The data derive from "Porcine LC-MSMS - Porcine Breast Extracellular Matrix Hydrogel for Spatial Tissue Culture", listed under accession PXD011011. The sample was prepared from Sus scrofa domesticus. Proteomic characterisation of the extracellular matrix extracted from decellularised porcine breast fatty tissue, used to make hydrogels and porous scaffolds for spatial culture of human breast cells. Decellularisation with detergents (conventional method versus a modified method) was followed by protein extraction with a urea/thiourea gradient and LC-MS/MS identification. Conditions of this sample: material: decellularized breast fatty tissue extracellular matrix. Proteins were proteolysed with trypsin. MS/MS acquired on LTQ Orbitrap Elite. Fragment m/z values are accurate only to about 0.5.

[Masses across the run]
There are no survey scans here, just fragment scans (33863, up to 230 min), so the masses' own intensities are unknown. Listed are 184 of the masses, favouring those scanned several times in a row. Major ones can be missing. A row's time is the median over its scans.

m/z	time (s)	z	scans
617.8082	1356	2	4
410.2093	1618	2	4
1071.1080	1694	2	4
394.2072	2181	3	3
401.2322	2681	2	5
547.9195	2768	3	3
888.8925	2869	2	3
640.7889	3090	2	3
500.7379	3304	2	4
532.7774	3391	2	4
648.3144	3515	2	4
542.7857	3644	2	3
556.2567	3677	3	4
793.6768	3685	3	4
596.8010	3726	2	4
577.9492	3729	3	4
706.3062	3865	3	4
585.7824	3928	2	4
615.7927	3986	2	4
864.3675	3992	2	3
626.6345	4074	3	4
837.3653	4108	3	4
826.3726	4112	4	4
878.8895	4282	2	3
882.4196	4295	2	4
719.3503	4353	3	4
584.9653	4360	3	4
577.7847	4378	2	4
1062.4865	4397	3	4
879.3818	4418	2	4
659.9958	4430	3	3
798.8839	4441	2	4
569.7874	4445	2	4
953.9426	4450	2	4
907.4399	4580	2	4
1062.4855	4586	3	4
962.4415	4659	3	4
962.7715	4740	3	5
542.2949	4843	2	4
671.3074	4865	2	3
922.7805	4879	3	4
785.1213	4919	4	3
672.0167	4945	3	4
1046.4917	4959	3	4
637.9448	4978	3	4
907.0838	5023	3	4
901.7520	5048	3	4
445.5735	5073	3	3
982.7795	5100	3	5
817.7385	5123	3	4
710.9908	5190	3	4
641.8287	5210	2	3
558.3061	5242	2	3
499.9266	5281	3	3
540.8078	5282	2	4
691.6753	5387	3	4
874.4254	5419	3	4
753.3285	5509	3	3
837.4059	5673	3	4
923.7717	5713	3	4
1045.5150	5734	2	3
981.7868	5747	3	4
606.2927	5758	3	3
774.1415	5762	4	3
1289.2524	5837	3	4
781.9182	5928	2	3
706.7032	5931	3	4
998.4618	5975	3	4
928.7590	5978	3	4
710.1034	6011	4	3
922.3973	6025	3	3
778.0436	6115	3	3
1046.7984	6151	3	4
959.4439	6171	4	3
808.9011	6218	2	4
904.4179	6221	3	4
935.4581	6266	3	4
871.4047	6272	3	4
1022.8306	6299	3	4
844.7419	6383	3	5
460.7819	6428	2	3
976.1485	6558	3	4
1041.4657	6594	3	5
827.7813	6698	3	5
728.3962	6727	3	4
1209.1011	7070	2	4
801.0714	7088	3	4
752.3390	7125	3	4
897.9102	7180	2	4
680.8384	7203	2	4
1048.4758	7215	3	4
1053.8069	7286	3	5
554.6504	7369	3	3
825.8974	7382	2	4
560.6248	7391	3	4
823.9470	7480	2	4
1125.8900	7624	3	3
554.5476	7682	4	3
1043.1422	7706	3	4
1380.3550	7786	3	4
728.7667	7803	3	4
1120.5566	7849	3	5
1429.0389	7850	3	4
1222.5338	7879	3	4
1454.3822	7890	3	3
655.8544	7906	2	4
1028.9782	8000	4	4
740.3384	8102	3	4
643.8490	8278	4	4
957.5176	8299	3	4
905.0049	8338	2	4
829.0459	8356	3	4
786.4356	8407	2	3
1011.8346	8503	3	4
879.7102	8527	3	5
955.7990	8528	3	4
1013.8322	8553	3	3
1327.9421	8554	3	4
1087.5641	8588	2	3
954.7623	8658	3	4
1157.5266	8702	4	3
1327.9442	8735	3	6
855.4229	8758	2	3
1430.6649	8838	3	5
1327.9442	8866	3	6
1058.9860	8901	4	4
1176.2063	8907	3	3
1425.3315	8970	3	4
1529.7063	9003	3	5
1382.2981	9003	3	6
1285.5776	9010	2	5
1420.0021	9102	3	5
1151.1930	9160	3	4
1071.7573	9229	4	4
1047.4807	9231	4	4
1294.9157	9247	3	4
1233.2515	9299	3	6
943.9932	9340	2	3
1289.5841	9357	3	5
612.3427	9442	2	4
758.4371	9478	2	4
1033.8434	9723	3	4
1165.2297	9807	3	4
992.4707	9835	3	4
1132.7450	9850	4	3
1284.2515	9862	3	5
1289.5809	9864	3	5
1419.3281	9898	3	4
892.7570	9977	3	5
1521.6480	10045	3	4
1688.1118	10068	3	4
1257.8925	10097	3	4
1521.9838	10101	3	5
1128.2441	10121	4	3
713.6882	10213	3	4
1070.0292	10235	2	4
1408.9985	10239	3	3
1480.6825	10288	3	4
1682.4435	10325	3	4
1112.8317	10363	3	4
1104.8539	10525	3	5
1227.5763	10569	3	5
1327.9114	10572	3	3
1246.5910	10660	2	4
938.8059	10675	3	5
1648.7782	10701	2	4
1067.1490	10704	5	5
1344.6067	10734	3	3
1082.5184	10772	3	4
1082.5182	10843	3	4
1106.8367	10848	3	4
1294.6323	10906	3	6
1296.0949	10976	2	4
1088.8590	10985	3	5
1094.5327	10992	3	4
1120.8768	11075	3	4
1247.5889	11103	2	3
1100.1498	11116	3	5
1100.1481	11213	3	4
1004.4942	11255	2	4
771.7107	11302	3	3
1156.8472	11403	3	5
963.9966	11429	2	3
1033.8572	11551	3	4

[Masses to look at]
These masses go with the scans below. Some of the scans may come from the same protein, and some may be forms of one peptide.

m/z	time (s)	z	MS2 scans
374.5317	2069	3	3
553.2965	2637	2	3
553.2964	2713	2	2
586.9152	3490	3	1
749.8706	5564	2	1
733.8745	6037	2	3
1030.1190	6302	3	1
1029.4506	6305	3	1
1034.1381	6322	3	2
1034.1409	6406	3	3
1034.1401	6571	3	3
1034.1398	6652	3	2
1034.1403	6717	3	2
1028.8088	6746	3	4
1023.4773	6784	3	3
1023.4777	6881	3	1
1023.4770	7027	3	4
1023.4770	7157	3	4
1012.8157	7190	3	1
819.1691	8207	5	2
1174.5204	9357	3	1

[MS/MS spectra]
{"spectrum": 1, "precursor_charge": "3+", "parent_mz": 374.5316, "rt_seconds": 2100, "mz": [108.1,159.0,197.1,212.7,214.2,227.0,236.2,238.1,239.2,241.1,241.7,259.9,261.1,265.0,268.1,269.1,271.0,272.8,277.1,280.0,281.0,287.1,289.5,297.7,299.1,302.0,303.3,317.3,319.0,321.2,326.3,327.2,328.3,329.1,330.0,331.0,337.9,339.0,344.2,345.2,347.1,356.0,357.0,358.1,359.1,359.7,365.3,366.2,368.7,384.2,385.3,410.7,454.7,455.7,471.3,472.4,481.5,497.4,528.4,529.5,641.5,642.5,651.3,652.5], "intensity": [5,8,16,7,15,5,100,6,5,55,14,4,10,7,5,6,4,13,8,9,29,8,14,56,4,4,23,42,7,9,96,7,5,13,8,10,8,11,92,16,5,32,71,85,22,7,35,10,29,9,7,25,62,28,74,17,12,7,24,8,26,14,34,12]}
Ion assignments: {"b2-17": 197.1, "b2": 214.2, "y5(2+)": 236.2, "y6(2+)": 265.0, "b6(2+)": 297.7, "y3": 303.3, "b7-18(2+)": 317.3, "y7(2+)": 321.2, "b7(2+)": 326.3, "precursor-18(3+)": 368.7, "b4": 384.2, "y10(2+)": 454.7, "y5": 471.3, "y5 13C": 472.4, "b5": 481.5, "y6": 528.4, "y6 13C": 529.5, "y7": 641.5, "y7 13C": 642.5, "b7": 651.3, "b7 13C": 652.5}
Top hit: GRP(+15.99)GPP(+15.99)GPAGAR, medium
Source protein: Alpha1 chain of type I collagen (COL1A1, A0A1S7J210), if the peptide is right

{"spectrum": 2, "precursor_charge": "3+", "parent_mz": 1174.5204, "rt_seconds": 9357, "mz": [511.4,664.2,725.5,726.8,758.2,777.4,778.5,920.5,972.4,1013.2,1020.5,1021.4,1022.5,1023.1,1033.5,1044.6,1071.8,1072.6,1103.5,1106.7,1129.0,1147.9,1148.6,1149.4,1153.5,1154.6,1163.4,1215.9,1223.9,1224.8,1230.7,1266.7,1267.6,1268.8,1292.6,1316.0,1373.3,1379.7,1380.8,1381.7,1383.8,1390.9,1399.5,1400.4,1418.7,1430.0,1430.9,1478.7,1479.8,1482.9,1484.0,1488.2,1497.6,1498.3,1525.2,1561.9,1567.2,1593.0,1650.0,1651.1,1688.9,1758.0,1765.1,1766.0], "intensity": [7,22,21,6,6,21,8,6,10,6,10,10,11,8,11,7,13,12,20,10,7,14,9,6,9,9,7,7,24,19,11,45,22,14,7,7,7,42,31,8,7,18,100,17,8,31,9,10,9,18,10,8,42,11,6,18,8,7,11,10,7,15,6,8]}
Ion assignments: {"b4-18": 511.4, "y5": 664.2, "b6": 725.5, "y6": 777.4, "y6 13C": 778.5, "y17(2+)": 1020.5, "b17(2+)": 1022.5, "y27(3+)": 1103.5, "y9": 1106.7, "b19(2+)": 1129.0, "b10": 1223.9, "b10 13C": 1224.8, "y10": 1266.7, "y10 13C": 1267.6, "b23(2+)": 1373.3, "y11": 1379.7, "y11 13C": 1380.8, "b11": 1383.8, "y23(2+)": 1399.5, "b24(2+)": 1430.0, "y12": 1478.7, "y12 13C": 1479.8, "b12": 1482.9, "b12 13C": 1484.0, "y25-18(2+)": 1488.2, "y25(2+)": 1497.6, "b26(2+)": 1567.2, "y13": 1593.0, "y14": 1650.0, "y14 13C": 1651.1, "b14": 1758.0, "y15": 1765.1, "y15 13C": 1766.0}
Top hit: DVWKPVPC(+57.02)QIC(+57.02)VC(+57.02)DN(+0.98)GNVLC(+57.02)DDVIC(+57.02)DEIK, fairly high; DVWKPVPC(+57.02)QIC(+57.02)VC(+57.02)DNGN(+0.98)VLC(+57.02)DDVIC(+57.02)DEIK, very low
Source protein: Alpha1 chain of type I collagen (COL1A1, A0A1S7J210)

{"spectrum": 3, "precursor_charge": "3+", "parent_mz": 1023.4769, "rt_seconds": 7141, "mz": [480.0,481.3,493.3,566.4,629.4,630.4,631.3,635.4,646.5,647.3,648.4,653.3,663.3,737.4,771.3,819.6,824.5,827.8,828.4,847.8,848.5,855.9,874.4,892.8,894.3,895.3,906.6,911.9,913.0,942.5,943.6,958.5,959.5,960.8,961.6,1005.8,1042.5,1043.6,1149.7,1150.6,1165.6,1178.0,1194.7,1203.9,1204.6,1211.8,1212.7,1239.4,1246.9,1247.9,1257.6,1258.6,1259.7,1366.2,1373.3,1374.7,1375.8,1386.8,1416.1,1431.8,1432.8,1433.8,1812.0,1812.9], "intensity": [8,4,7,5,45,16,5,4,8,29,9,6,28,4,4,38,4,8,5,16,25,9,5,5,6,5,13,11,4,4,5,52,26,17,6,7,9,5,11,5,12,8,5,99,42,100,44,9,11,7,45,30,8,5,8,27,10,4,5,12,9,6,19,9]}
Ion assignments: {"y10(2+)": 480.0, "y13(2+) or b8-18": 629.4, "b8": 647.3, "b8 13C": 648.4, "y17(2+)": 819.6, "y9-17": 828.4, "y18(2+)": 847.8, "b20(2+)": 906.6, "y19(2+)": 911.9, "y10": 958.5, "y10 13C": 959.5, "b12": 1042.5, "b12 13C": 1043.6, "y25(2+)": 1211.8, "y26(2+) or b14": 1246.9, "y13": 1257.6, "y13 13C": 1258.6, "b15": 1374.7, "b15 13C": 1375.8, "y14": 1386.8, "b16": 1431.8, "b16 13C": 1432.8, "b20": 1812.0, "b20 13C": 1812.9}
Top hit: GLPGPPGAP(+15.99)GPQGFQGPPGEP(+15.99)GEP(+15.99)GASGPM(+15.99)GPR, very low; GLPGPPGAP(+15.99)GPQGFQGPPGEP(+15.99)GEP(+15.99)GASGPMGP(+15.99)R, very low
Source protein: Alpha1 chain of type I collagen (COL1A1, A0A1S7J210), if the peptide is right

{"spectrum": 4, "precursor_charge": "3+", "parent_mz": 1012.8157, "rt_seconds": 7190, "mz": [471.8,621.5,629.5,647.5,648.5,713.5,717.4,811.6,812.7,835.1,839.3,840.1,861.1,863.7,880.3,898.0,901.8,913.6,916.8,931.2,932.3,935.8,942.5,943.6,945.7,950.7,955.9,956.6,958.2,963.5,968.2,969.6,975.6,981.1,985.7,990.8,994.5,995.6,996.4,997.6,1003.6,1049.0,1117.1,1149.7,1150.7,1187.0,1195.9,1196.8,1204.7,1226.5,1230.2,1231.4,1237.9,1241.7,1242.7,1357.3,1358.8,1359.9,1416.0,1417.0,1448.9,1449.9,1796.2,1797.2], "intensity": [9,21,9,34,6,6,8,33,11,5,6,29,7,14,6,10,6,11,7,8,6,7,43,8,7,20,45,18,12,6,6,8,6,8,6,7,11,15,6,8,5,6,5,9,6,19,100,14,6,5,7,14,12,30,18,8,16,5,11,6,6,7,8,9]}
Ion assignments: {"y10(2+)": 471.8, "y13(2+)": 621.5, "b8-18": 629.5, "b8": 647.5, "b8 13C": 648.5, "y17(2+)": 811.6, "y18(2+)": 840.1, "y10": 942.5, "y10 13C": 943.6, "y25(2+)": 1195.9, "y26(2+)": 1231.4, "y13": 1241.7, "y13 13C": 1242.7, "b15": 1358.8, "b15 13C": 1359.9, "b16": 1416.0, "b16 13C": 1417.0, "b20": 1796.2, "b20 13C": 1797.2}
Top hit: GLPGPPGAPGPQGFQGPPGEP(+15.99)GEP(+15.99)GASGPMGPR, very low; GLPGPPGAPGPQGFQGPPGEP(+15.99)GEPGASGPM(+15.99)GPR, very low; GLPGPPGAPGPQGFQGPPGEP(+15.99)GEPGASGP(+15.99)MGPR, very low; GLPGPPGAPGPQGFQGPPGEP(+15.99)GEPGASGPMGP(+15.99)R, very low
Source protein: Alpha1 chain of type I collagen (COL1A1, A0A1S7J210), if the peptide is right

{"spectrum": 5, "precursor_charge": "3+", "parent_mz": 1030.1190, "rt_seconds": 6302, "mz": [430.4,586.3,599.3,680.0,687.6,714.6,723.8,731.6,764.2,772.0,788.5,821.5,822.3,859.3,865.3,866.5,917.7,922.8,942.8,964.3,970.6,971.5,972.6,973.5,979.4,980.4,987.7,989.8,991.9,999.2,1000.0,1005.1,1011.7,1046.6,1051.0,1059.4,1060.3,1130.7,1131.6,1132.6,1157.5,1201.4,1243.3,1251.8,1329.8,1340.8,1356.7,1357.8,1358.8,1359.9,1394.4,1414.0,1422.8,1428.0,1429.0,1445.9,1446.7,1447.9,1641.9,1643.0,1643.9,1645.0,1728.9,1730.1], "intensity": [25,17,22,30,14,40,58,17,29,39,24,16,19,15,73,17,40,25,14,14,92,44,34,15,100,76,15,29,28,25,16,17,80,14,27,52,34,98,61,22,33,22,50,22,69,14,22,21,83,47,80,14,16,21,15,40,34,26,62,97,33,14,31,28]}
Ion assignments: {"y4": 430.4, "y7": 687.6, "y14(2+)": 723.8, "b14(2+)": 772.0, "y8": 788.5, "b15(2+)": 821.5, "b16(2+)": 865.3, "y9": 917.7, "b18(2+)": 964.3, "b9": 970.6, "b9 13C": 971.5, "y19(2+)": 979.4, "y10": 1046.6, "b10": 1130.7, "b10 13C": 1131.6, "y22(2+)": 1157.5, "b22(2+)": 1201.4, "b23(2+)": 1251.8, "b25(2+)": 1329.8, "b12": 1356.7, "b12 13C": 1357.8, "b26(2+)": 1394.4, "b27-18(2+)": 1414.0, "b27(2+)": 1422.8, "b15": 1641.9, "b16": 1728.9, "b16 13C": 1730.1}
Top hit: VPAGEC(+57.02)C(+57.02)PVC(+57.02)PEGEVSPTDQ(+0.98)ETTGVEGPK via the M+1 peak, medium; VPAGEC(+57.02)C(+57.02)PVC(+57.02)PEGEVSPTDQETTGVEGPK via the M+2 peak, very low
Source protein: Alpha1 chain of type I collagen (COL1A1, A0A1S7J210)

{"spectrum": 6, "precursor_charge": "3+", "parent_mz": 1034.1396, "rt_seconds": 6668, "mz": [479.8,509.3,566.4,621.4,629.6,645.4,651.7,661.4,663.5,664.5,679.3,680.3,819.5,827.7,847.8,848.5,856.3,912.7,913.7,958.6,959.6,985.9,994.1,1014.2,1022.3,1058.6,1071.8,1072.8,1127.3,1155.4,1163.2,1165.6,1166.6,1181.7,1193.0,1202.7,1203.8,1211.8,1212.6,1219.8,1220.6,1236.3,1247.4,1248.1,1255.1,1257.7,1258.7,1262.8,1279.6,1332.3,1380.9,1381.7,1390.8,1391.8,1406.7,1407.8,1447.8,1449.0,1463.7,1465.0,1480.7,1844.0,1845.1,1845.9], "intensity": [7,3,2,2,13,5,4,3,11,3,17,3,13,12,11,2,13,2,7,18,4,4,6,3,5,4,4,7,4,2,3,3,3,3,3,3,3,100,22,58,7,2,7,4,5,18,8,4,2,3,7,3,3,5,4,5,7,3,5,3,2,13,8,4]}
Ion assignments: {"y13(2+)": 629.6, "b8-18": 645.4, "b8": 663.5, "b8 13C": 664.5, "y17(2+)": 827.7, "y18-17(2+)": 847.8, "y18(2+)": 856.3, "y10": 958.6, "y10 13C": 959.6, "y21(2+)": 1022.3, "b12": 1058.6, "y24(2+)": 1163.2, "y25(2+)": 1219.8, "b27(2+)": 1236.3, "y26(2+)": 1255.1, "y13": 1257.7, "y13 13C": 1258.7, "b14": 1262.8, "y28(2+)": 1332.3, "y29(2+)": 1380.9, "b15": 1390.8, "b16": 1447.8, "b16 13C": 1449.0, "b32(2+)": 1463.7, "b20": 1844.0, "b20 13C": 1845.1}
Top hit: GLP(+15.99)GPPGAP(+15.99)GPQGFQGPP(+15.99)GEP(+15.99)GEP(+15.99)GASGPMGP(+15.99)R, very low; GLP(+15.99)GPP(+15.99)GAPGPQGFQGPP(+15.99)GEP(+15.99)GEP(+15.99)GASGPM(+15.99)GPR, very low; GLP(+15.99)GPP(+15.99)GAPGPQGFQGPP(+15.99)GEP(+15.99)GEP(+15.99)GASGPMGP(+15.99)R, very low; GLP(+15.99)GPP(+15.99)GAPGPQGFQGPP(+15.99)GEP(+15.99)GEP(+15.99)GASGP(+15.99)MGPR, very low
Source protein: Alpha1 chain of type I collagen (COL1A1, A0A1S7J210), if the peptide is right

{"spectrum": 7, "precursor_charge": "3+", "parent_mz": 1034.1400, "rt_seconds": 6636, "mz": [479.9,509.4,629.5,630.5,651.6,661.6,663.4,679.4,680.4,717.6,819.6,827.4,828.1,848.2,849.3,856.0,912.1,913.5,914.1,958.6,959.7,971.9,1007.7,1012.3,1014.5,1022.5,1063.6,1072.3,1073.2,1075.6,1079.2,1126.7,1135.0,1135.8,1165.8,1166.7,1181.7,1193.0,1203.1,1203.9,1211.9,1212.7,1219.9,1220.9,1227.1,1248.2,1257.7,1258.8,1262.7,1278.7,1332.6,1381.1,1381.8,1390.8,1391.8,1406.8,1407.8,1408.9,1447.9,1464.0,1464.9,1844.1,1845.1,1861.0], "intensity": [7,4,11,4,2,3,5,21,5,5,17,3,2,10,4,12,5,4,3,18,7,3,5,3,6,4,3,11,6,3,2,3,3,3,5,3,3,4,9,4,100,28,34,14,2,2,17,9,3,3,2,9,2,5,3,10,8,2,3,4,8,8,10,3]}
Ion assignments: {"y10(2+)": 479.9, "y13(2+)": 629.5, "b8": 679.4, "b8 13C": 680.4, "y7": 717.6, "y17(2+)": 819.6, "y18(2+)": 848.2, "y19(2+)": 912.1, "y10": 958.6, "y10 13C": 959.7, "b22(2+)": 1007.7, "b23(2+)": 1072.3, "y25(2+)": 1211.9, "y13": 1257.7, "y13 13C": 1258.8, "b14": 1278.7, "y29(2+)": 1381.1, "b15": 1406.8, "b15 13C": 1407.8, "b20": 1844.1, "b20 13C": 1845.1}
Top hit: GLP(+15.99)GPP(+15.99)GAP(+15.99)GPQGFQGPPGEP(+15.99)GEP(+15.99)GASGPM(+15.99)GPR, very low; GLP(+15.99)GPP(+15.99)GAP(+15.99)GPQGFQGPPGEP(+15.99)GEP(+15.99)GASGP(+15.99)MGPR, very low; GLP(+15.99)GPP(+15.99)GAP(+15.99)GPQGFQGPPGEP(+15.99)GEP(+15.99)GASGPMGP(+15.99)R, very low
Source protein: Alpha1 chain of type I collagen (COL1A1, A0A1S7J210), if the peptide is right

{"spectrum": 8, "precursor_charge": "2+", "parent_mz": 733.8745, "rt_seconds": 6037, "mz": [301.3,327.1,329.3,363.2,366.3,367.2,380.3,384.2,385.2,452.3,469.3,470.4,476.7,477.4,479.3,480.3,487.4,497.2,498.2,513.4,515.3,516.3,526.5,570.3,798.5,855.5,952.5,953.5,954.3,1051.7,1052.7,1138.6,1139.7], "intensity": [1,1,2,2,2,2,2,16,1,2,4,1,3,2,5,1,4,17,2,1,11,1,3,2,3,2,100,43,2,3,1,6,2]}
Ion assignments: {"y10(2+)": 476.7, "a6": 487.4, "b6-18": 497.2, "b6-18 13C": 498.2, "y5": 513.4, "b6": 515.3, "b6 13C": 516.3, "y11(2+)": 526.5, "y6": 570.3, "y8": 798.5, "y10": 952.5, "y10 13C": 953.5}
Top hit: SAGISVPGPMGPSGPR, high
Source protein: Alpha1 chain of type I collagen (COL1A1, A0A1S7J210)

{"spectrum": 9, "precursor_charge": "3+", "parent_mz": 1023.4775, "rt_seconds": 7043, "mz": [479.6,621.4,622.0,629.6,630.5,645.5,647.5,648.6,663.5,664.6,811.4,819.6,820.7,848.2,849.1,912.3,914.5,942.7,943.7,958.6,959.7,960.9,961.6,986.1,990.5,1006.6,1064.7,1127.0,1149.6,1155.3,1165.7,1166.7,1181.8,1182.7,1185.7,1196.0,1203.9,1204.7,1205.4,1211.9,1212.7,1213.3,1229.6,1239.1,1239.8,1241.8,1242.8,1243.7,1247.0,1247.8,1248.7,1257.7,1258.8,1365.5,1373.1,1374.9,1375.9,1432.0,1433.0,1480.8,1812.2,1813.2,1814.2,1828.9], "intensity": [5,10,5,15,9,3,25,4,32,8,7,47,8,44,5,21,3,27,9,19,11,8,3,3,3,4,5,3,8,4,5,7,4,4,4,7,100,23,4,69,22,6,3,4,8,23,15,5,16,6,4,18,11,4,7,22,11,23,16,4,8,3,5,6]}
Ion assignments: {"y13(2+) or b8-18": 629.6, "y6": 630.5, "b8": 647.5, "b8 13C": 648.6, "y17(2+)": 819.6, "y18(2+)": 848.2, "y19(2+)": 912.3, "y10": 958.6, "y10 13C": 959.7, "y23(2+)": 1127.0, "y24(2+)": 1155.3, "y25(2+)": 1211.9, "b14 or y26(2+)": 1247.0, "y13": 1257.7, "y13 13C": 1258.8, "y29(2+)": 1373.1, "b15": 1374.9, "b15 13C": 1375.9, "b16": 1432.0, "b16 13C": 1433.0}
Top hit: GLPGPPGAP(+15.99)GPQGFQGPPGEP(+15.99)GEP(+15.99)GASGPM(+15.99)GPR, very low; GLPGPPGAP(+15.99)GPQGFQGPP(+15.99)GEPGEP(+15.99)GASGPM(+15.99)GPR, very low
Source protein: Alpha1 chain of type I collagen (COL1A1, A0A1S7J210), if the peptide is right

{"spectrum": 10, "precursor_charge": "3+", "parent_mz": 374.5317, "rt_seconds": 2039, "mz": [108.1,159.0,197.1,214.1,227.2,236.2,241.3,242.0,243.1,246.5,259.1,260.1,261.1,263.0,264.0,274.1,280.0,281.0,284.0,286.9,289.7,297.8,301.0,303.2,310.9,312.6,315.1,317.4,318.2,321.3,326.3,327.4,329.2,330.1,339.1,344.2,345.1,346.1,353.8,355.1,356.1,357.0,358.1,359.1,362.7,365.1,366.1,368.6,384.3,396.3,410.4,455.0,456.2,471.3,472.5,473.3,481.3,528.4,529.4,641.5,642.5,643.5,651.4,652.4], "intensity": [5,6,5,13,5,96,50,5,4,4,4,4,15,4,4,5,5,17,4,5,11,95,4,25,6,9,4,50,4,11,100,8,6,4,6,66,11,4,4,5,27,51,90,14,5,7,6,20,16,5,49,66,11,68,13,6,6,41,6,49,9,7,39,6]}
Ion assignments: {"b2": 214.1, "y5(2+)": 236.2, "b5(2+)": 241.3, "b6(2+)": 297.8, "y3": 303.2, "y7(2+)": 321.3, "b7(2+)": 326.3, "precursor-18(3+)": 368.6, "b4": 384.3, "b9(2+)": 410.4, "y10(2+)": 455.0, "y5": 471.3, "b5": 481.3, "y6": 528.4, "y6 13C": 529.4, "y7": 641.5, "y7 13C": 642.5, "b7": 651.4, "b7 13C": 652.4}
Top hit: GRP(+15.99)GPP(+15.99)GPAGAR, medium
Source protein: Alpha1 chain of type I collagen (COL1A1, A0A1S7J210), if the peptide is right

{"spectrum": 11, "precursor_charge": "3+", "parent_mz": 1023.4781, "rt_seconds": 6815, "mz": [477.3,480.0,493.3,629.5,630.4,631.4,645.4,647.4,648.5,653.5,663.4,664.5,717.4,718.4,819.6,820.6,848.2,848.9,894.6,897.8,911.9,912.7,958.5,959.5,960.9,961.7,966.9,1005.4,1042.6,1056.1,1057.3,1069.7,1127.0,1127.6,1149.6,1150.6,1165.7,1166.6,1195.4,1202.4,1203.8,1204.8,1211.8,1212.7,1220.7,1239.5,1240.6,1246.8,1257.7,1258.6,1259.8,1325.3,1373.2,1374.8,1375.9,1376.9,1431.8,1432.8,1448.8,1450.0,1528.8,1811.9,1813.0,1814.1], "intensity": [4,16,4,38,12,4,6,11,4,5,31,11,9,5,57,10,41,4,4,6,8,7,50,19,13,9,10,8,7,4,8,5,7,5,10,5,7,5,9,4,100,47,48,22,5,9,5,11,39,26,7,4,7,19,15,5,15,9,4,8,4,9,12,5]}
Ion assignments: {"y10(2+)": 480.0, "y13(2+)": 629.5, "y6": 630.4, "y6 13C": 631.4, "b8-18": 645.4, "b8": 663.4, "b8 13C": 664.5, "y7": 717.4, "y7 13C": 718.4, "y17(2+)": 819.6, "y18(2+)": 848.2, "b20-18(2+)": 897.8, "y19(2+)": 911.9, "y10": 958.5, "y10 13C": 959.5, "b12": 1042.6, "b23(2+)": 1056.1, "y12-17": 1127.6, "y25(2+)": 1203.8, "b14": 1246.8, "y13": 1257.7, "y13 13C": 1258.6, "b15": 1374.8, "b15 13C": 1375.9, "b16": 1431.8, "b16 13C": 1432.8, "y31(2+)": 1450.0, "b17": 1528.8, "b20": 1811.9, "b20 13C": 1813.0}
Top hit: GLPGPP(+15.99)GAPGPQGFQGPPGEP(+15.99)GEP(+15.99)GASGPM(+15.99)GPR, very low; GLP(+15.99)GPPGAPGPQGFQGPPGEP(+15.99)GEP(+15.99)GASGPM(+15.99)GPR, very low; GLPGPP(+15.99)GAPGPQGFQGPPGEP(+15.99)GEP(+15.99)GASGP(+15.99)MGPR, very low; GLPGPP(+15.99)GAPGPQGFQGPPGEP(+15.99)GEP(+15.99)GASGPMGP(+15.99)R, very low
Source protein: Alpha1 chain of type I collagen (COL1A1, A0A1S7J210), if the peptide is right

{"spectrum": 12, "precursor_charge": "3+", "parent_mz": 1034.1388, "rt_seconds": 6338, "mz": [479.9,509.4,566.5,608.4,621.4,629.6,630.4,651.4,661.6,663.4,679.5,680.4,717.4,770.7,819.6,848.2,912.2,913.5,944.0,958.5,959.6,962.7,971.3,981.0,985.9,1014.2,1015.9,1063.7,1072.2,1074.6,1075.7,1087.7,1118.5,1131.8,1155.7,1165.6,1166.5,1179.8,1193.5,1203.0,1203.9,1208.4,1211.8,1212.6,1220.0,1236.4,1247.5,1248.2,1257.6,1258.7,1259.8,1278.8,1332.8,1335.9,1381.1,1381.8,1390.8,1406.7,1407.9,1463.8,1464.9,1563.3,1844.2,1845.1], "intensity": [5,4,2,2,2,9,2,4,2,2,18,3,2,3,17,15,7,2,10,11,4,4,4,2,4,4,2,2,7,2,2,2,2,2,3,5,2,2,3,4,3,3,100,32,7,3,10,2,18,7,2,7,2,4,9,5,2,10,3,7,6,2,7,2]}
Ion assignments: {"y10(2+)": 479.9, "b7": 608.4, "y13(2+)": 629.6, "a8": 651.4, "b8-18": 661.6, "b8": 679.5, "b8 13C": 680.4, "y7": 717.4, "y17(2+)": 819.6, "y18(2+)": 848.2, "y19(2+)": 912.2, "y10": 958.5, "y10 13C": 959.6, "y21(2+)": 1014.2, "b23(2+)": 1072.2, "b12": 1074.6, "b12 13C": 1075.7, "y11": 1087.7, "y25(2+)": 1211.8, "b27(2+)": 1236.4, "y26(2+)": 1247.5, "y13": 1257.6, "y13 13C": 1258.7, "b14": 1278.8, "y29(2+)": 1381.1, "b15": 1406.7, "b15 13C": 1407.9}
Top hit: GLP(+15.99)GPP(+15.99)GAP(+15.99)GPQGFQGPPGEP(+15.99)GEP(+15.99)GASGP(+15.99)MGPR, very low
Source protein: Alpha1 chain of type I collagen (COL1A1, A0A1S7J210), if the peptide is right

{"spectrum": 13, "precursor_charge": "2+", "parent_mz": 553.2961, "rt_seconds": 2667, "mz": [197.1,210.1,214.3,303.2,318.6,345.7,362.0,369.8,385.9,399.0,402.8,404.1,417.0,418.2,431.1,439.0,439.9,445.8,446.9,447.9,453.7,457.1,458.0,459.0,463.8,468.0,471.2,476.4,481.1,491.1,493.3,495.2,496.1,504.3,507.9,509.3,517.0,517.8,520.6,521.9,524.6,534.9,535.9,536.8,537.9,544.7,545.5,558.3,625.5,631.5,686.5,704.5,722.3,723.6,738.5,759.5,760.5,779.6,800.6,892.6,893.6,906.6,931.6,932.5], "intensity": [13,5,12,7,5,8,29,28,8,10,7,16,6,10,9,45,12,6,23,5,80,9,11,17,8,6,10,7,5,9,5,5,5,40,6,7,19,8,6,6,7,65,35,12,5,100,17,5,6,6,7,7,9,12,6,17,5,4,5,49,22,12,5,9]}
Ion assignments: {"b2-17": 197.1, "b2": 214.3, "y3": 303.2, "y8(2+)": 362.0, "y10(2+)": 446.9, "y5": 471.2, "precursor-18(2+)": 544.7, "y7": 625.5, "y8": 722.3, "y9": 779.6, "y10": 892.6, "y10 13C": 893.6, "b11": 931.6}
Top hit: GRP(+15.99)GPPGPAGAR, medium
Source protein: Alpha1 chain of type I collagen (COL1A1, A0A1S7J210), if the peptide is right

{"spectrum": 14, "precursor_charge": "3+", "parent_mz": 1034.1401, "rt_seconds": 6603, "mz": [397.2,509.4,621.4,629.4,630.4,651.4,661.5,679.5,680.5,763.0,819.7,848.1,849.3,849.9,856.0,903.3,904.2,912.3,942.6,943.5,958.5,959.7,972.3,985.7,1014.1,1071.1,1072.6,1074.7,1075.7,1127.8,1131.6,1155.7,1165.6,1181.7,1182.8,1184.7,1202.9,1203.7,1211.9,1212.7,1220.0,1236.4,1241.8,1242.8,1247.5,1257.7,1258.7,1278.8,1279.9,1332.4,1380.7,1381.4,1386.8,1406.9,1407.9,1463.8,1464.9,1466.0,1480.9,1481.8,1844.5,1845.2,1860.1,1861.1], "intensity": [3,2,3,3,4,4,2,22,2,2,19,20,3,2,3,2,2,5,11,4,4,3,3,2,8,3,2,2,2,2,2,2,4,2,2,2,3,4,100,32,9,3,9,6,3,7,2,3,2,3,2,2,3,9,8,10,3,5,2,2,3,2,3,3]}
Ion assignments: {"y13(2+)": 621.4, "y6": 630.4, "a8": 651.4, "b8": 679.5, "b8 13C": 680.5, "y17(2+)": 819.7, "y18(2+)": 848.1, "y19(2+)": 912.3, "y10": 942.6, "y10 13C": 943.5, "y20(2+)": 985.7, "y21(2+)": 1014.1, "b23-18(2+)": 1071.1, "b12": 1074.7, "b13": 1131.6, "y25(2+)": 1211.9, "b27(2+)": 1236.4, "y13": 1241.8, "y13 13C": 1242.8, "y26(2+)": 1247.5, "b14": 1278.8, "b14 13C": 1279.9, "y28(2+)": 1332.4, "y29(2+)": 1380.7, "b30(2+)": 1386.8, "b15": 1406.9, "b15 13C": 1407.9, "b16 or b32(2+)": 1463.8, "y31(2+)": 1466.0, "b20": 1860.1, "b20 13C": 1861.1}
Top hit: GLP(+15.99)GPP(+15.99)GAP(+15.99)GPQGFQGPP(+15.99)GEP(+15.99)GEPGASGPM(+15.99)GPR, very low; GLP(+15.99)GPP(+15.99)GAP(+15.99)GPQGFQGP(+15.99)PGEP(+15.99)GEPGASGPM(+15.99)GPR, very low; GLP(+15.99)GPP(+15.99)GAP(+15.99)GPQGFQGPPGEP(+15.99)GEP(+15.99)GASGPM(+15.99)GPR, very low; GLP(+15.99)GPP(+15.99)GAP(+15.99)GPQGFQGP(+15.99)PGEP(+15.99)GEPGASGP(+15.99)MGPR, very low
Source protein: Alpha1 chain of type I collagen (COL1A1, A0A1S7J210), if the peptide is right

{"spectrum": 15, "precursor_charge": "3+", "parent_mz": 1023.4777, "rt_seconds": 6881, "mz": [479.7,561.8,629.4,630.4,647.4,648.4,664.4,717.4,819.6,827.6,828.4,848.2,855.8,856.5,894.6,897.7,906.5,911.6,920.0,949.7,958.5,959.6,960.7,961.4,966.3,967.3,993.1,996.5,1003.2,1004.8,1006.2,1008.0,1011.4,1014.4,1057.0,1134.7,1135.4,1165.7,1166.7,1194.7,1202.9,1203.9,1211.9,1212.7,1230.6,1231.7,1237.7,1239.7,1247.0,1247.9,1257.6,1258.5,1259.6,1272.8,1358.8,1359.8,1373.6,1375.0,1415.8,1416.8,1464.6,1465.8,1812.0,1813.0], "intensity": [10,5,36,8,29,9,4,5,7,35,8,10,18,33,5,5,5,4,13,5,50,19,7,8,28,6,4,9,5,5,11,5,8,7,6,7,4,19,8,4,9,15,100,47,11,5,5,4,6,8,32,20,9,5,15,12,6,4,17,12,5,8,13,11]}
Ion assignments: {"y10(2+)": 479.7, "b8-18 or y13(2+)": 629.4, "y6": 630.4, "b8": 647.4, "b8 13C": 648.4, "y7": 717.4, "y17(2+)": 827.6, "y18(2+)": 855.8, "b20-18(2+)": 897.7, "b20(2+)": 906.5, "y19(2+)": 920.0, "y10": 958.5, "y10 13C": 959.6, "y23(2+)": 1134.7, "y25(2+)": 1211.9, "b14": 1230.6, "b14 13C": 1231.7, "y13": 1257.6, "y13 13C": 1258.5, "b15": 1358.8, "b15 13C": 1359.8, "b16": 1415.8, "b16 13C": 1416.8, "b20": 1812.0, "b20 13C": 1813.0}
Top hit: GLPGPPGAPGPQGFQGPP(+15.99)GEP(+15.99)GEP(+15.99)GASGPM(+15.99)GPR, very low; GLPGPPGAPGPQGFQGPP(+15.99)GEP(+15.99)GEP(+15.99)GASGP(+15.99)MGPR, very low; GLPGPPGAPGPQGFQGPP(+15.99)GEP(+15.99)GEP(+15.99)GASGPMGP(+15.99)R, very low
Source protein: Alpha1 chain of type I collagen (COL1A1, A0A1S7J210), if the peptide is right

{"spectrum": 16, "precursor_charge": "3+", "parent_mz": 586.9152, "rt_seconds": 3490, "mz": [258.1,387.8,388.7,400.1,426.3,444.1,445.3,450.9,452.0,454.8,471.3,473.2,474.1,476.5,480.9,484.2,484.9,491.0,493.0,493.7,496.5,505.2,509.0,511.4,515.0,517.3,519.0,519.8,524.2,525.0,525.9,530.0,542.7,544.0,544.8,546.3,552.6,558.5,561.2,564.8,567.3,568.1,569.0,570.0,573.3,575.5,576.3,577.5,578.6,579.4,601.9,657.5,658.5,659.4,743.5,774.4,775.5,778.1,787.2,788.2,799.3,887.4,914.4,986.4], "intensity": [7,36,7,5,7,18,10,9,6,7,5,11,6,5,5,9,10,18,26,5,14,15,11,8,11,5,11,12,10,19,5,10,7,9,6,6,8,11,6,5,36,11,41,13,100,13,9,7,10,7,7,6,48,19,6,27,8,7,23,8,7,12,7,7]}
Ion assignments: {"y7(2+)": 387.8, "b5": 444.1, "b11-18(2+)": 484.2, "y10(2+)": 509.0, "y11(2+)": 573.3, "b13(2+)": 578.6, "y12(2+)": 601.9, "y13(2+)": 658.5, "y7": 774.4, "y7 13C": 775.5, "y16(2+)": 787.2, "b10": 914.4}
Top hit: GEP(+15.99)GSP(+15.99)GENGAP(+15.99)GQM(+15.99)GPR, very low; GEP(+15.99)GSP(+15.99)GENGAP(+15.99)GQMGP(+15.99)R, very low
Source protein: Alpha1 chain of type I collagen (COL1A1, A0A1S7J210), if the peptide is right

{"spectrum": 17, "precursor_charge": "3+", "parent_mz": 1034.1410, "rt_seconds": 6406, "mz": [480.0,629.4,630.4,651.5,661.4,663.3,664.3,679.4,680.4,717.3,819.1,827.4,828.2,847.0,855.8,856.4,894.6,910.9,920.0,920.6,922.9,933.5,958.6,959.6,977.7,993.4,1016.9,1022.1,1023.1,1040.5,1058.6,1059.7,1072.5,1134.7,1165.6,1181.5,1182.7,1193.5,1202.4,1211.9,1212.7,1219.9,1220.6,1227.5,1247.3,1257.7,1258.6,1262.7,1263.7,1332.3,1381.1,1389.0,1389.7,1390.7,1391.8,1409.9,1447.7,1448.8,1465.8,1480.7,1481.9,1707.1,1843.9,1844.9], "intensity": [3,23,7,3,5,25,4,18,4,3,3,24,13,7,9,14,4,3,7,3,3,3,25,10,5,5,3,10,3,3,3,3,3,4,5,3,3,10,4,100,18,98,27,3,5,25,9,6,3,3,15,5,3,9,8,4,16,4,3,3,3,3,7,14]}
Ion assignments: {"y10(2+)": 480.0, "y13(2+)": 629.4, "a8": 651.5, "b8-18": 661.4, "b8": 679.4, "b8 13C": 680.4, "y7": 717.3, "y17(2+)": 827.4, "y18-18(2+)": 847.0, "y18(2+)": 855.8, "y19-18(2+)": 910.9, "y19(2+)": 920.0, "y10": 958.6, "y10 13C": 959.6, "y21(2+)": 1022.1, "b12": 1058.6, "y23(2+)": 1134.7, "y25(2+)": 1211.9, "y26(2+)": 1247.3, "y13": 1257.7, "y13 13C": 1258.6, "b14": 1262.7, "b14 13C": 1263.7, "y28(2+)": 1332.3, "y29(2+)": 1381.1, "b15": 1390.7, "b15 13C": 1391.8, "b16": 1447.7, "b16 13C": 1448.8, "y31(2+)": 1465.8, "b20": 1843.9}
Top hit: GLP(+15.99)GPP(+15.99)GAPGPQGFQGPP(+15.99)GEP(+15.99)GEP(+15.99)GASGPMGP(+15.99)R, very low
Source protein: Alpha1 chain of type I collagen (COL1A1, A0A1S7J210), if the peptide is right

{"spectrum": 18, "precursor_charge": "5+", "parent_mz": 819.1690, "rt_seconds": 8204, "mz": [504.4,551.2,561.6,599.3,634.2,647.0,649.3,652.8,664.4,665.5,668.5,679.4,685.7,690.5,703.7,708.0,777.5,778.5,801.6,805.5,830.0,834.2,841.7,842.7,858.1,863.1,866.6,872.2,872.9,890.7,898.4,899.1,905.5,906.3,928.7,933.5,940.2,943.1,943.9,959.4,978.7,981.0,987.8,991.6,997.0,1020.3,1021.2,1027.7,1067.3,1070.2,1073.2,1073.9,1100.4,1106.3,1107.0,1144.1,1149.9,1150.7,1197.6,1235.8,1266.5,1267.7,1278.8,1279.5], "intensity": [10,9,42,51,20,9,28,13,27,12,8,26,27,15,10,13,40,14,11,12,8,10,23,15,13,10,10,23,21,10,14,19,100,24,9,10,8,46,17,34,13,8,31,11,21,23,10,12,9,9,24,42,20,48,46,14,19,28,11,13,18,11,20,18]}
Relative to scan 2, the neutral mass is about 570.27 Da heavier. The peaks in common include that scan's y5, y6, y10 and y17(2+).
Ion assignments: {"y4": 504.4, "b9(2+) or b14(3+)": 599.3, "y5": 664.4, "y5 13C": 665.5, "y6": 777.5, "y6 13C": 778.5, "b13(2+)": 841.7, "b22(3+)": 905.5, "y16(2+)": 940.2, "b23(3+)": 943.1, "y8": 991.6, "y17(2+)": 1020.3, "b16(2+)": 1027.7, "b27(3+) or y9": 1106.3, "y19(2+)": 1149.9, "b9": 1197.6, "y10": 1266.5}
Top hit: YHDRDVWKPVPC(+57.02)QIC(+57.02)VC(+57.02)DNGNVLC(+57.02)DDVIC(+57.02)DEIK, high
Source protein: Alpha1 chain of type I collagen (COL1A1, A0A1S7J210)

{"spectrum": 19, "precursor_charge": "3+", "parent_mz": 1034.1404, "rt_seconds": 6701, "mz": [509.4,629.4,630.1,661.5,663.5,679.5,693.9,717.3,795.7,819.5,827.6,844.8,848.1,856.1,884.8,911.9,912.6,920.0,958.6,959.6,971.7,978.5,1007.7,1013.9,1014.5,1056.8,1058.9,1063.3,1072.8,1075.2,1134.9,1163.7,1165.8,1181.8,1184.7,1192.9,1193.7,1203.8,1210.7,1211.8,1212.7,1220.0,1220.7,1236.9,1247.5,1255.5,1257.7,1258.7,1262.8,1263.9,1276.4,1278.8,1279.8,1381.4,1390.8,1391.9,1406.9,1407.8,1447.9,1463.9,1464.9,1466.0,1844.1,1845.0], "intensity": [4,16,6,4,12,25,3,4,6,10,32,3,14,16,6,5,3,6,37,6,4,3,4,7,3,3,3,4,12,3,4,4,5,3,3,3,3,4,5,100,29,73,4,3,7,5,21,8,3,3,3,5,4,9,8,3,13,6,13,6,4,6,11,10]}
Ion assignments: {"y13(2+)": 629.4, "b8-18": 661.5, "b8": 679.5, "y7": 717.3, "y17(2+)": 827.6, "y18(2+)": 856.1, "b11-18": 912.6, "y19(2+)": 920.0, "y10": 958.6, "y10 13C": 959.6, "b22(2+)": 1007.7, "b26(2+)": 1192.9, "y25(2+)": 1211.8, "y13": 1257.7, "y13 13C": 1258.7, "b14": 1262.8, "b15": 1390.8, "b15 13C": 1391.9, "b16": 1447.9, "b32(2+)": 1463.9, "y31(2+)": 1466.0, "b20": 1844.1, "b20 13C": 1845.0}
Top hit: GLP(+15.99)GP(+15.99)PGAPGPQGFQGPP(+15.99)GEP(+15.99)GEP(+15.99)GASGPMGP(+15.99)R, very low; GLP(+15.99)GPP(+15.99)GAPGP(+15.99)QGFQGPPGEP(+15.99)GEP(+15.99)GASGPMGP(+15.99)R, very low; GLP(+15.99)GP(+15.99)PGAP(+15.99)GPQGFQGPPGEP(+15.99)GEP(+15.99)GASGPMGP(+15.99)R, very low
Source protein: Alpha1 chain of type I collagen (COL1A1, A0A1S7J210), if the peptide is right

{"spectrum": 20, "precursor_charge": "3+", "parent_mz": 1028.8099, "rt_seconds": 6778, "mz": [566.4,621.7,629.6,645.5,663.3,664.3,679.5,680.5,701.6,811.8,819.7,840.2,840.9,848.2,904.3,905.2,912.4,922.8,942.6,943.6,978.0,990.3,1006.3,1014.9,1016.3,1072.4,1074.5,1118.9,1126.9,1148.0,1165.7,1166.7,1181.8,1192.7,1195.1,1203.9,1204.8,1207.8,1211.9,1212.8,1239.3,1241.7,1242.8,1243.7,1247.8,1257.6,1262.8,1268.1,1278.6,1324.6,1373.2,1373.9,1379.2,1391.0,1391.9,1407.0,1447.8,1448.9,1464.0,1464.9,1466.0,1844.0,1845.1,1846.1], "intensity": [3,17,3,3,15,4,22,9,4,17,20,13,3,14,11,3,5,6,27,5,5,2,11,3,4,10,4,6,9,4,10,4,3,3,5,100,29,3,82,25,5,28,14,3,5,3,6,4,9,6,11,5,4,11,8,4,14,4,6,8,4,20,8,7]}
Ion assignments: {"y13(2+)": 621.7, "b8-18": 645.5, "b8": 663.3, "b8 13C": 664.3, "y7": 701.6, "y17(2+)": 819.7, "y18(2+)": 848.2, "b20(2+)": 922.8, "y10": 942.6, "y10 13C": 943.6, "b23(2+)": 1072.4, "y23(2+)": 1126.9, "b26(2+)": 1192.7, "y25(2+)": 1211.9, "y13": 1241.7, "y13 13C": 1242.8, "b14": 1262.8, "b16": 1447.8, "b20": 1844.0, "b20 13C": 1845.1}
Top hit: GLPGPP(+15.99)GAP(+15.99)GPQGFQGPP(+15.99)GEP(+15.99)GEP(+15.99)GASGPMGPR, very low; GLP(+15.99)GPP(+15.99)GAP(+15.99)GPQGFQGPPGEP(+15.99)GEP(+15.99)GASGPMGPR, very low
Source protein: Alpha1 chain of type I collagen (COL1A1, A0A1S7J210), if the peptide is right

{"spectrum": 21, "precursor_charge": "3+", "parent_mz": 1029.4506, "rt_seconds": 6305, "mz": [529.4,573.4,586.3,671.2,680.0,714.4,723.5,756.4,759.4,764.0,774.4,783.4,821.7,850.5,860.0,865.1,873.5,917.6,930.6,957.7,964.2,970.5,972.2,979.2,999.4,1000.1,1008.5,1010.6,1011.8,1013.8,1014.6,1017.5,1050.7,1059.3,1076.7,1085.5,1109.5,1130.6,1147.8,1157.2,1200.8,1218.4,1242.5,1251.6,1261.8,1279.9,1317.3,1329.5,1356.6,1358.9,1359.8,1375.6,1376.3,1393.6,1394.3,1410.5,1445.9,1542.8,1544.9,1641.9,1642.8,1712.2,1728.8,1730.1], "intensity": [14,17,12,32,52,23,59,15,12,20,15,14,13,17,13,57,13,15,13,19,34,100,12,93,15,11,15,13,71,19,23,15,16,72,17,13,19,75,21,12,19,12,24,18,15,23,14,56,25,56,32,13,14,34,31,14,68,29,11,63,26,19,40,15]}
Ion assignments: {"y5": 529.4, "y13(2+)": 680.0, "y14(2+)": 723.5, "b7-18": 756.4, "b7": 774.4, "b15(2+)": 821.7, "b16(2+)": 865.1, "y9": 917.6, "y18(2+)": 930.6, "b18(2+)": 964.2, "b9": 970.5, "y19(2+)": 979.2, "y20(2+)": 1059.3, "b20-18(2+)": 1076.7, "b20(2+)": 1085.5, "b10": 1130.6, "y22(2+)": 1157.2, "b22(2+)": 1200.8, "y12": 1261.8, "b24(2+)": 1279.9, "y24(2+)": 1317.3, "b25(2+)": 1329.5, "b12": 1356.6, "y13": 1358.9, "y13 13C": 1359.8, "b26(2+)": 1393.6, "y26(2+)": 1410.5, "y14 or y27(2+)": 1445.9, "b14": 1542.8, "y15": 1544.9, "b15": 1641.9, "b15 13C": 1642.8, "b16": 1728.8}
Top hit: VPAGEC(+57.02)C(+57.02)PVC(+57.02)PEGEVSPTDQETTGVEGPK, high
Source protein: Alpha1 chain of type I collagen (COL1A1, A0A1S7J210)

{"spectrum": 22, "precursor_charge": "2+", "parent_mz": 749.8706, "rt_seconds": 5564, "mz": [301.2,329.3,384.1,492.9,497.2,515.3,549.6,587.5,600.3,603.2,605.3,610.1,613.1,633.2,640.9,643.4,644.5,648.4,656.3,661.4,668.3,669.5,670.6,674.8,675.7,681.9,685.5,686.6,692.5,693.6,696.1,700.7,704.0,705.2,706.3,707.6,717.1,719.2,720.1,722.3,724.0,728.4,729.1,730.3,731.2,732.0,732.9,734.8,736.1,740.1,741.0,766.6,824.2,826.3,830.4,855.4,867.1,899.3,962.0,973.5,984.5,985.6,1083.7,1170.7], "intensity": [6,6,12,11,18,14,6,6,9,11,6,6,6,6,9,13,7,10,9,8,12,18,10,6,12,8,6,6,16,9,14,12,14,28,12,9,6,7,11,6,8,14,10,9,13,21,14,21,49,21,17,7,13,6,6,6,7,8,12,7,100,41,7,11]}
Ion assignments: {"a4": 301.2, "y10(2+)": 492.9, "b6-18": 497.2, "b6": 515.3, "a7": 600.3, "b8": 685.5, "y7": 717.1, "y10": 984.5, "y10 13C": 985.6, "y12 or b13": 1170.7}
Top hit: SAGISVP(+15.99)GPM(+15.99)GPSGPR, very low; SAGISVP(+15.99)GPMGPSGP(+15.99)R, very low; SAGISVP(+15.99)GPMGP(+15.99)SGPR, very low
Source protein: Alpha1 chain of type I collagen (COL1A1, A0A1S7J210), if the peptide is right

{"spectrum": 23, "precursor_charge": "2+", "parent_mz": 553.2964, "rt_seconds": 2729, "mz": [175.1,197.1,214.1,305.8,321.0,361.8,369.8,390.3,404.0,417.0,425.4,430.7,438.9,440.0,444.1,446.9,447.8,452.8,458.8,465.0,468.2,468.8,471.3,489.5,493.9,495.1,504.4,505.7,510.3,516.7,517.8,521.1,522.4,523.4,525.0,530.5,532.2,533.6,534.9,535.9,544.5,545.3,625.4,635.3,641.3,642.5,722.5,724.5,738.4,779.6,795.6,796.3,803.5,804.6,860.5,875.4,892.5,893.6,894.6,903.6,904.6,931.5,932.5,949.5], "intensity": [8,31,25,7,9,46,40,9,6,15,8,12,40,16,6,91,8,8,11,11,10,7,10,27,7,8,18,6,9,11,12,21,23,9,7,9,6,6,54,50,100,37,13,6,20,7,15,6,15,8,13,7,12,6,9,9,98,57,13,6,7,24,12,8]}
Ion assignments: {"y1": 175.1, "b2-17": 197.1, "b2": 214.1, "y8(2+)": 369.8, "y10(2+)": 446.9, "y5": 471.3, "y6-18": 510.3, "precursor-18(2+)": 544.5, "b7": 635.3, "y7": 641.3, "y8": 738.4, "b9": 803.5, "b9 13C": 804.6, "b10": 860.5, "y10-17": 875.4, "y10": 892.5, "y10 13C": 893.6, "a11": 903.6, "b11": 931.5, "b11 13C": 932.5}
Top hit: GRPGPP(+15.99)GPAGAR, low; GRP(+15.99)GPPGPAGAR, very low
Source protein: Alpha1 chain of type I collagen (COL1A1, A0A1S7J210), if the peptide is right

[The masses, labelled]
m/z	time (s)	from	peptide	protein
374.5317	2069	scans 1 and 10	GRP(+15.99)GPP(+15.99)GPAGAR (uncertain)	COL1A1, if the peptide is right
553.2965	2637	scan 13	GRP(+15.99)GPPGPAGAR (uncertain)	COL1A1, if the peptide is right
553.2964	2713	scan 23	GRPGPP(+15.99)GPAGAR (uncertain)	COL1A1, if the peptide is right
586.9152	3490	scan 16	GEP(+15.99)GSP(+15.99)GENGAP(+15.99)GQM(+15.99)GPR (only a guess)	COL1A1, if the peptide is right
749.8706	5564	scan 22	SAGISVP(+15.99)GPM(+15.99)GPSGPR (only a guess)	COL1A1, if the peptide is right
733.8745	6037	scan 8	SAGISVPGPMGPSGPR	COL1A1
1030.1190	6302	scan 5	VPAGEC(+57.02)C(+57.02)PVC(+57.02)PEGEVSPTDQ(+0.98)ETTGVEGPK via the M+1 peak (uncertain)	COL1A1
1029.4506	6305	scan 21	VPAGEC(+57.02)C(+57.02)PVC(+57.02)PEGEVSPTDQETTGVEGPK	COL1A1
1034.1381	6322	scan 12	GLP(+15.99)GPP(+15.99)GAP(+15.99)GPQGFQGPPGEP(+15.99)GEP(+15.99)GASGP(+15.99)MGPR (only a guess)	COL1A1, if the peptide is right
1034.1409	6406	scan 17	GLP(+15.99)GPP(+15.99)GAPGPQGFQGPP(+15.99)GEP(+15.99)GEP(+15.99)GASGPMGP(+15.99)R (only a guess)	COL1A1, if the peptide is right
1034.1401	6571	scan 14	GLP(+15.99)GPP(+15.99)GAP(+15.99)GPQGFQGPP(+15.99)GEP(+15.99)GEPGASGPM(+15.99)GPR (only a guess)	COL1A1, if the peptide is right
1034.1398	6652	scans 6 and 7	GLP(+15.99)GPP(+15.99)GAP(+15.99)GPQGFQGPPGEP(+15.99)GEP(+15.99)GASGPM(+15.99)GPR (only a guess)	COL1A1, if the peptide is right
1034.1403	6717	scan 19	GLP(+15.99)GP(+15.99)PGAPGPQGFQGPP(+15.99)GEP(+15.99)GEP(+15.99)GASGPMGP(+15.99)R (only a guess)	COL1A1, if the peptide is right
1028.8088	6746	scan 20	GLPGPP(+15.99)GAP(+15.99)GPQGFQGPP(+15.99)GEP(+15.99)GEP(+15.99)GASGPMGPR (only a guess)	COL1A1, if the peptide is right
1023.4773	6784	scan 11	GLPGPP(+15.99)GAPGPQGFQGPPGEP(+15.99)GEP(+15.99)GASGPM(+15.99)GPR (only a guess)	COL1A1, if the peptide is right
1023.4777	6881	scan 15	GLPGPPGAPGPQGFQGPP(+15.99)GEP(+15.99)GEP(+15.99)GASGPM(+15.99)GPR (only a guess)	COL1A1, if the peptide is right
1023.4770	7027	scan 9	GLPGPPGAP(+15.99)GPQGFQGPPGEP(+15.99)GEP(+15.99)GASGPM(+15.99)GPR (only a guess)	COL1A1, if the peptide is right
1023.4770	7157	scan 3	GLPGPPGAP(+15.99)GPQGFQGPPGEP(+15.99)GEP(+15.99)GASGPM(+15.99)GPR (only a guess)	COL1A1, if the peptide is right
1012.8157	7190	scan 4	GLPGPPGAPGPQGFQGPPGEP(+15.99)GEP(+15.99)GASGPMGPR (only a guess)	COL1A1, if the peptide is right
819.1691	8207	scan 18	YHDRDVWKPVPC(+57.02)QIC(+57.02)VC(+57.02)DNGNVLC(+57.02)DDVIC(+57.02)DEIK	COL1A1
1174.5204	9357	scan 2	DVWKPVPC(+57.02)QIC(+57.02)VC(+57.02)DN(+0.98)GNVLC(+57.02)DDVIC(+57.02)DEIK (site uncertain)	COL1A1

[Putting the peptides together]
- Scans 2, 5, 8, 18 and 21: 4 peptides of Alpha1 chain of type I collagen (COL1A1, A0A1S7J210). These scans cover residues 50-82, 89-117 and 174-189 of its 1466 residues. Scans 1, 3, 4, 6, 7, 9, 10, 11, 12, 13, 14, 15, 16, 17, 19, 20, 22 and 23 may belong here too.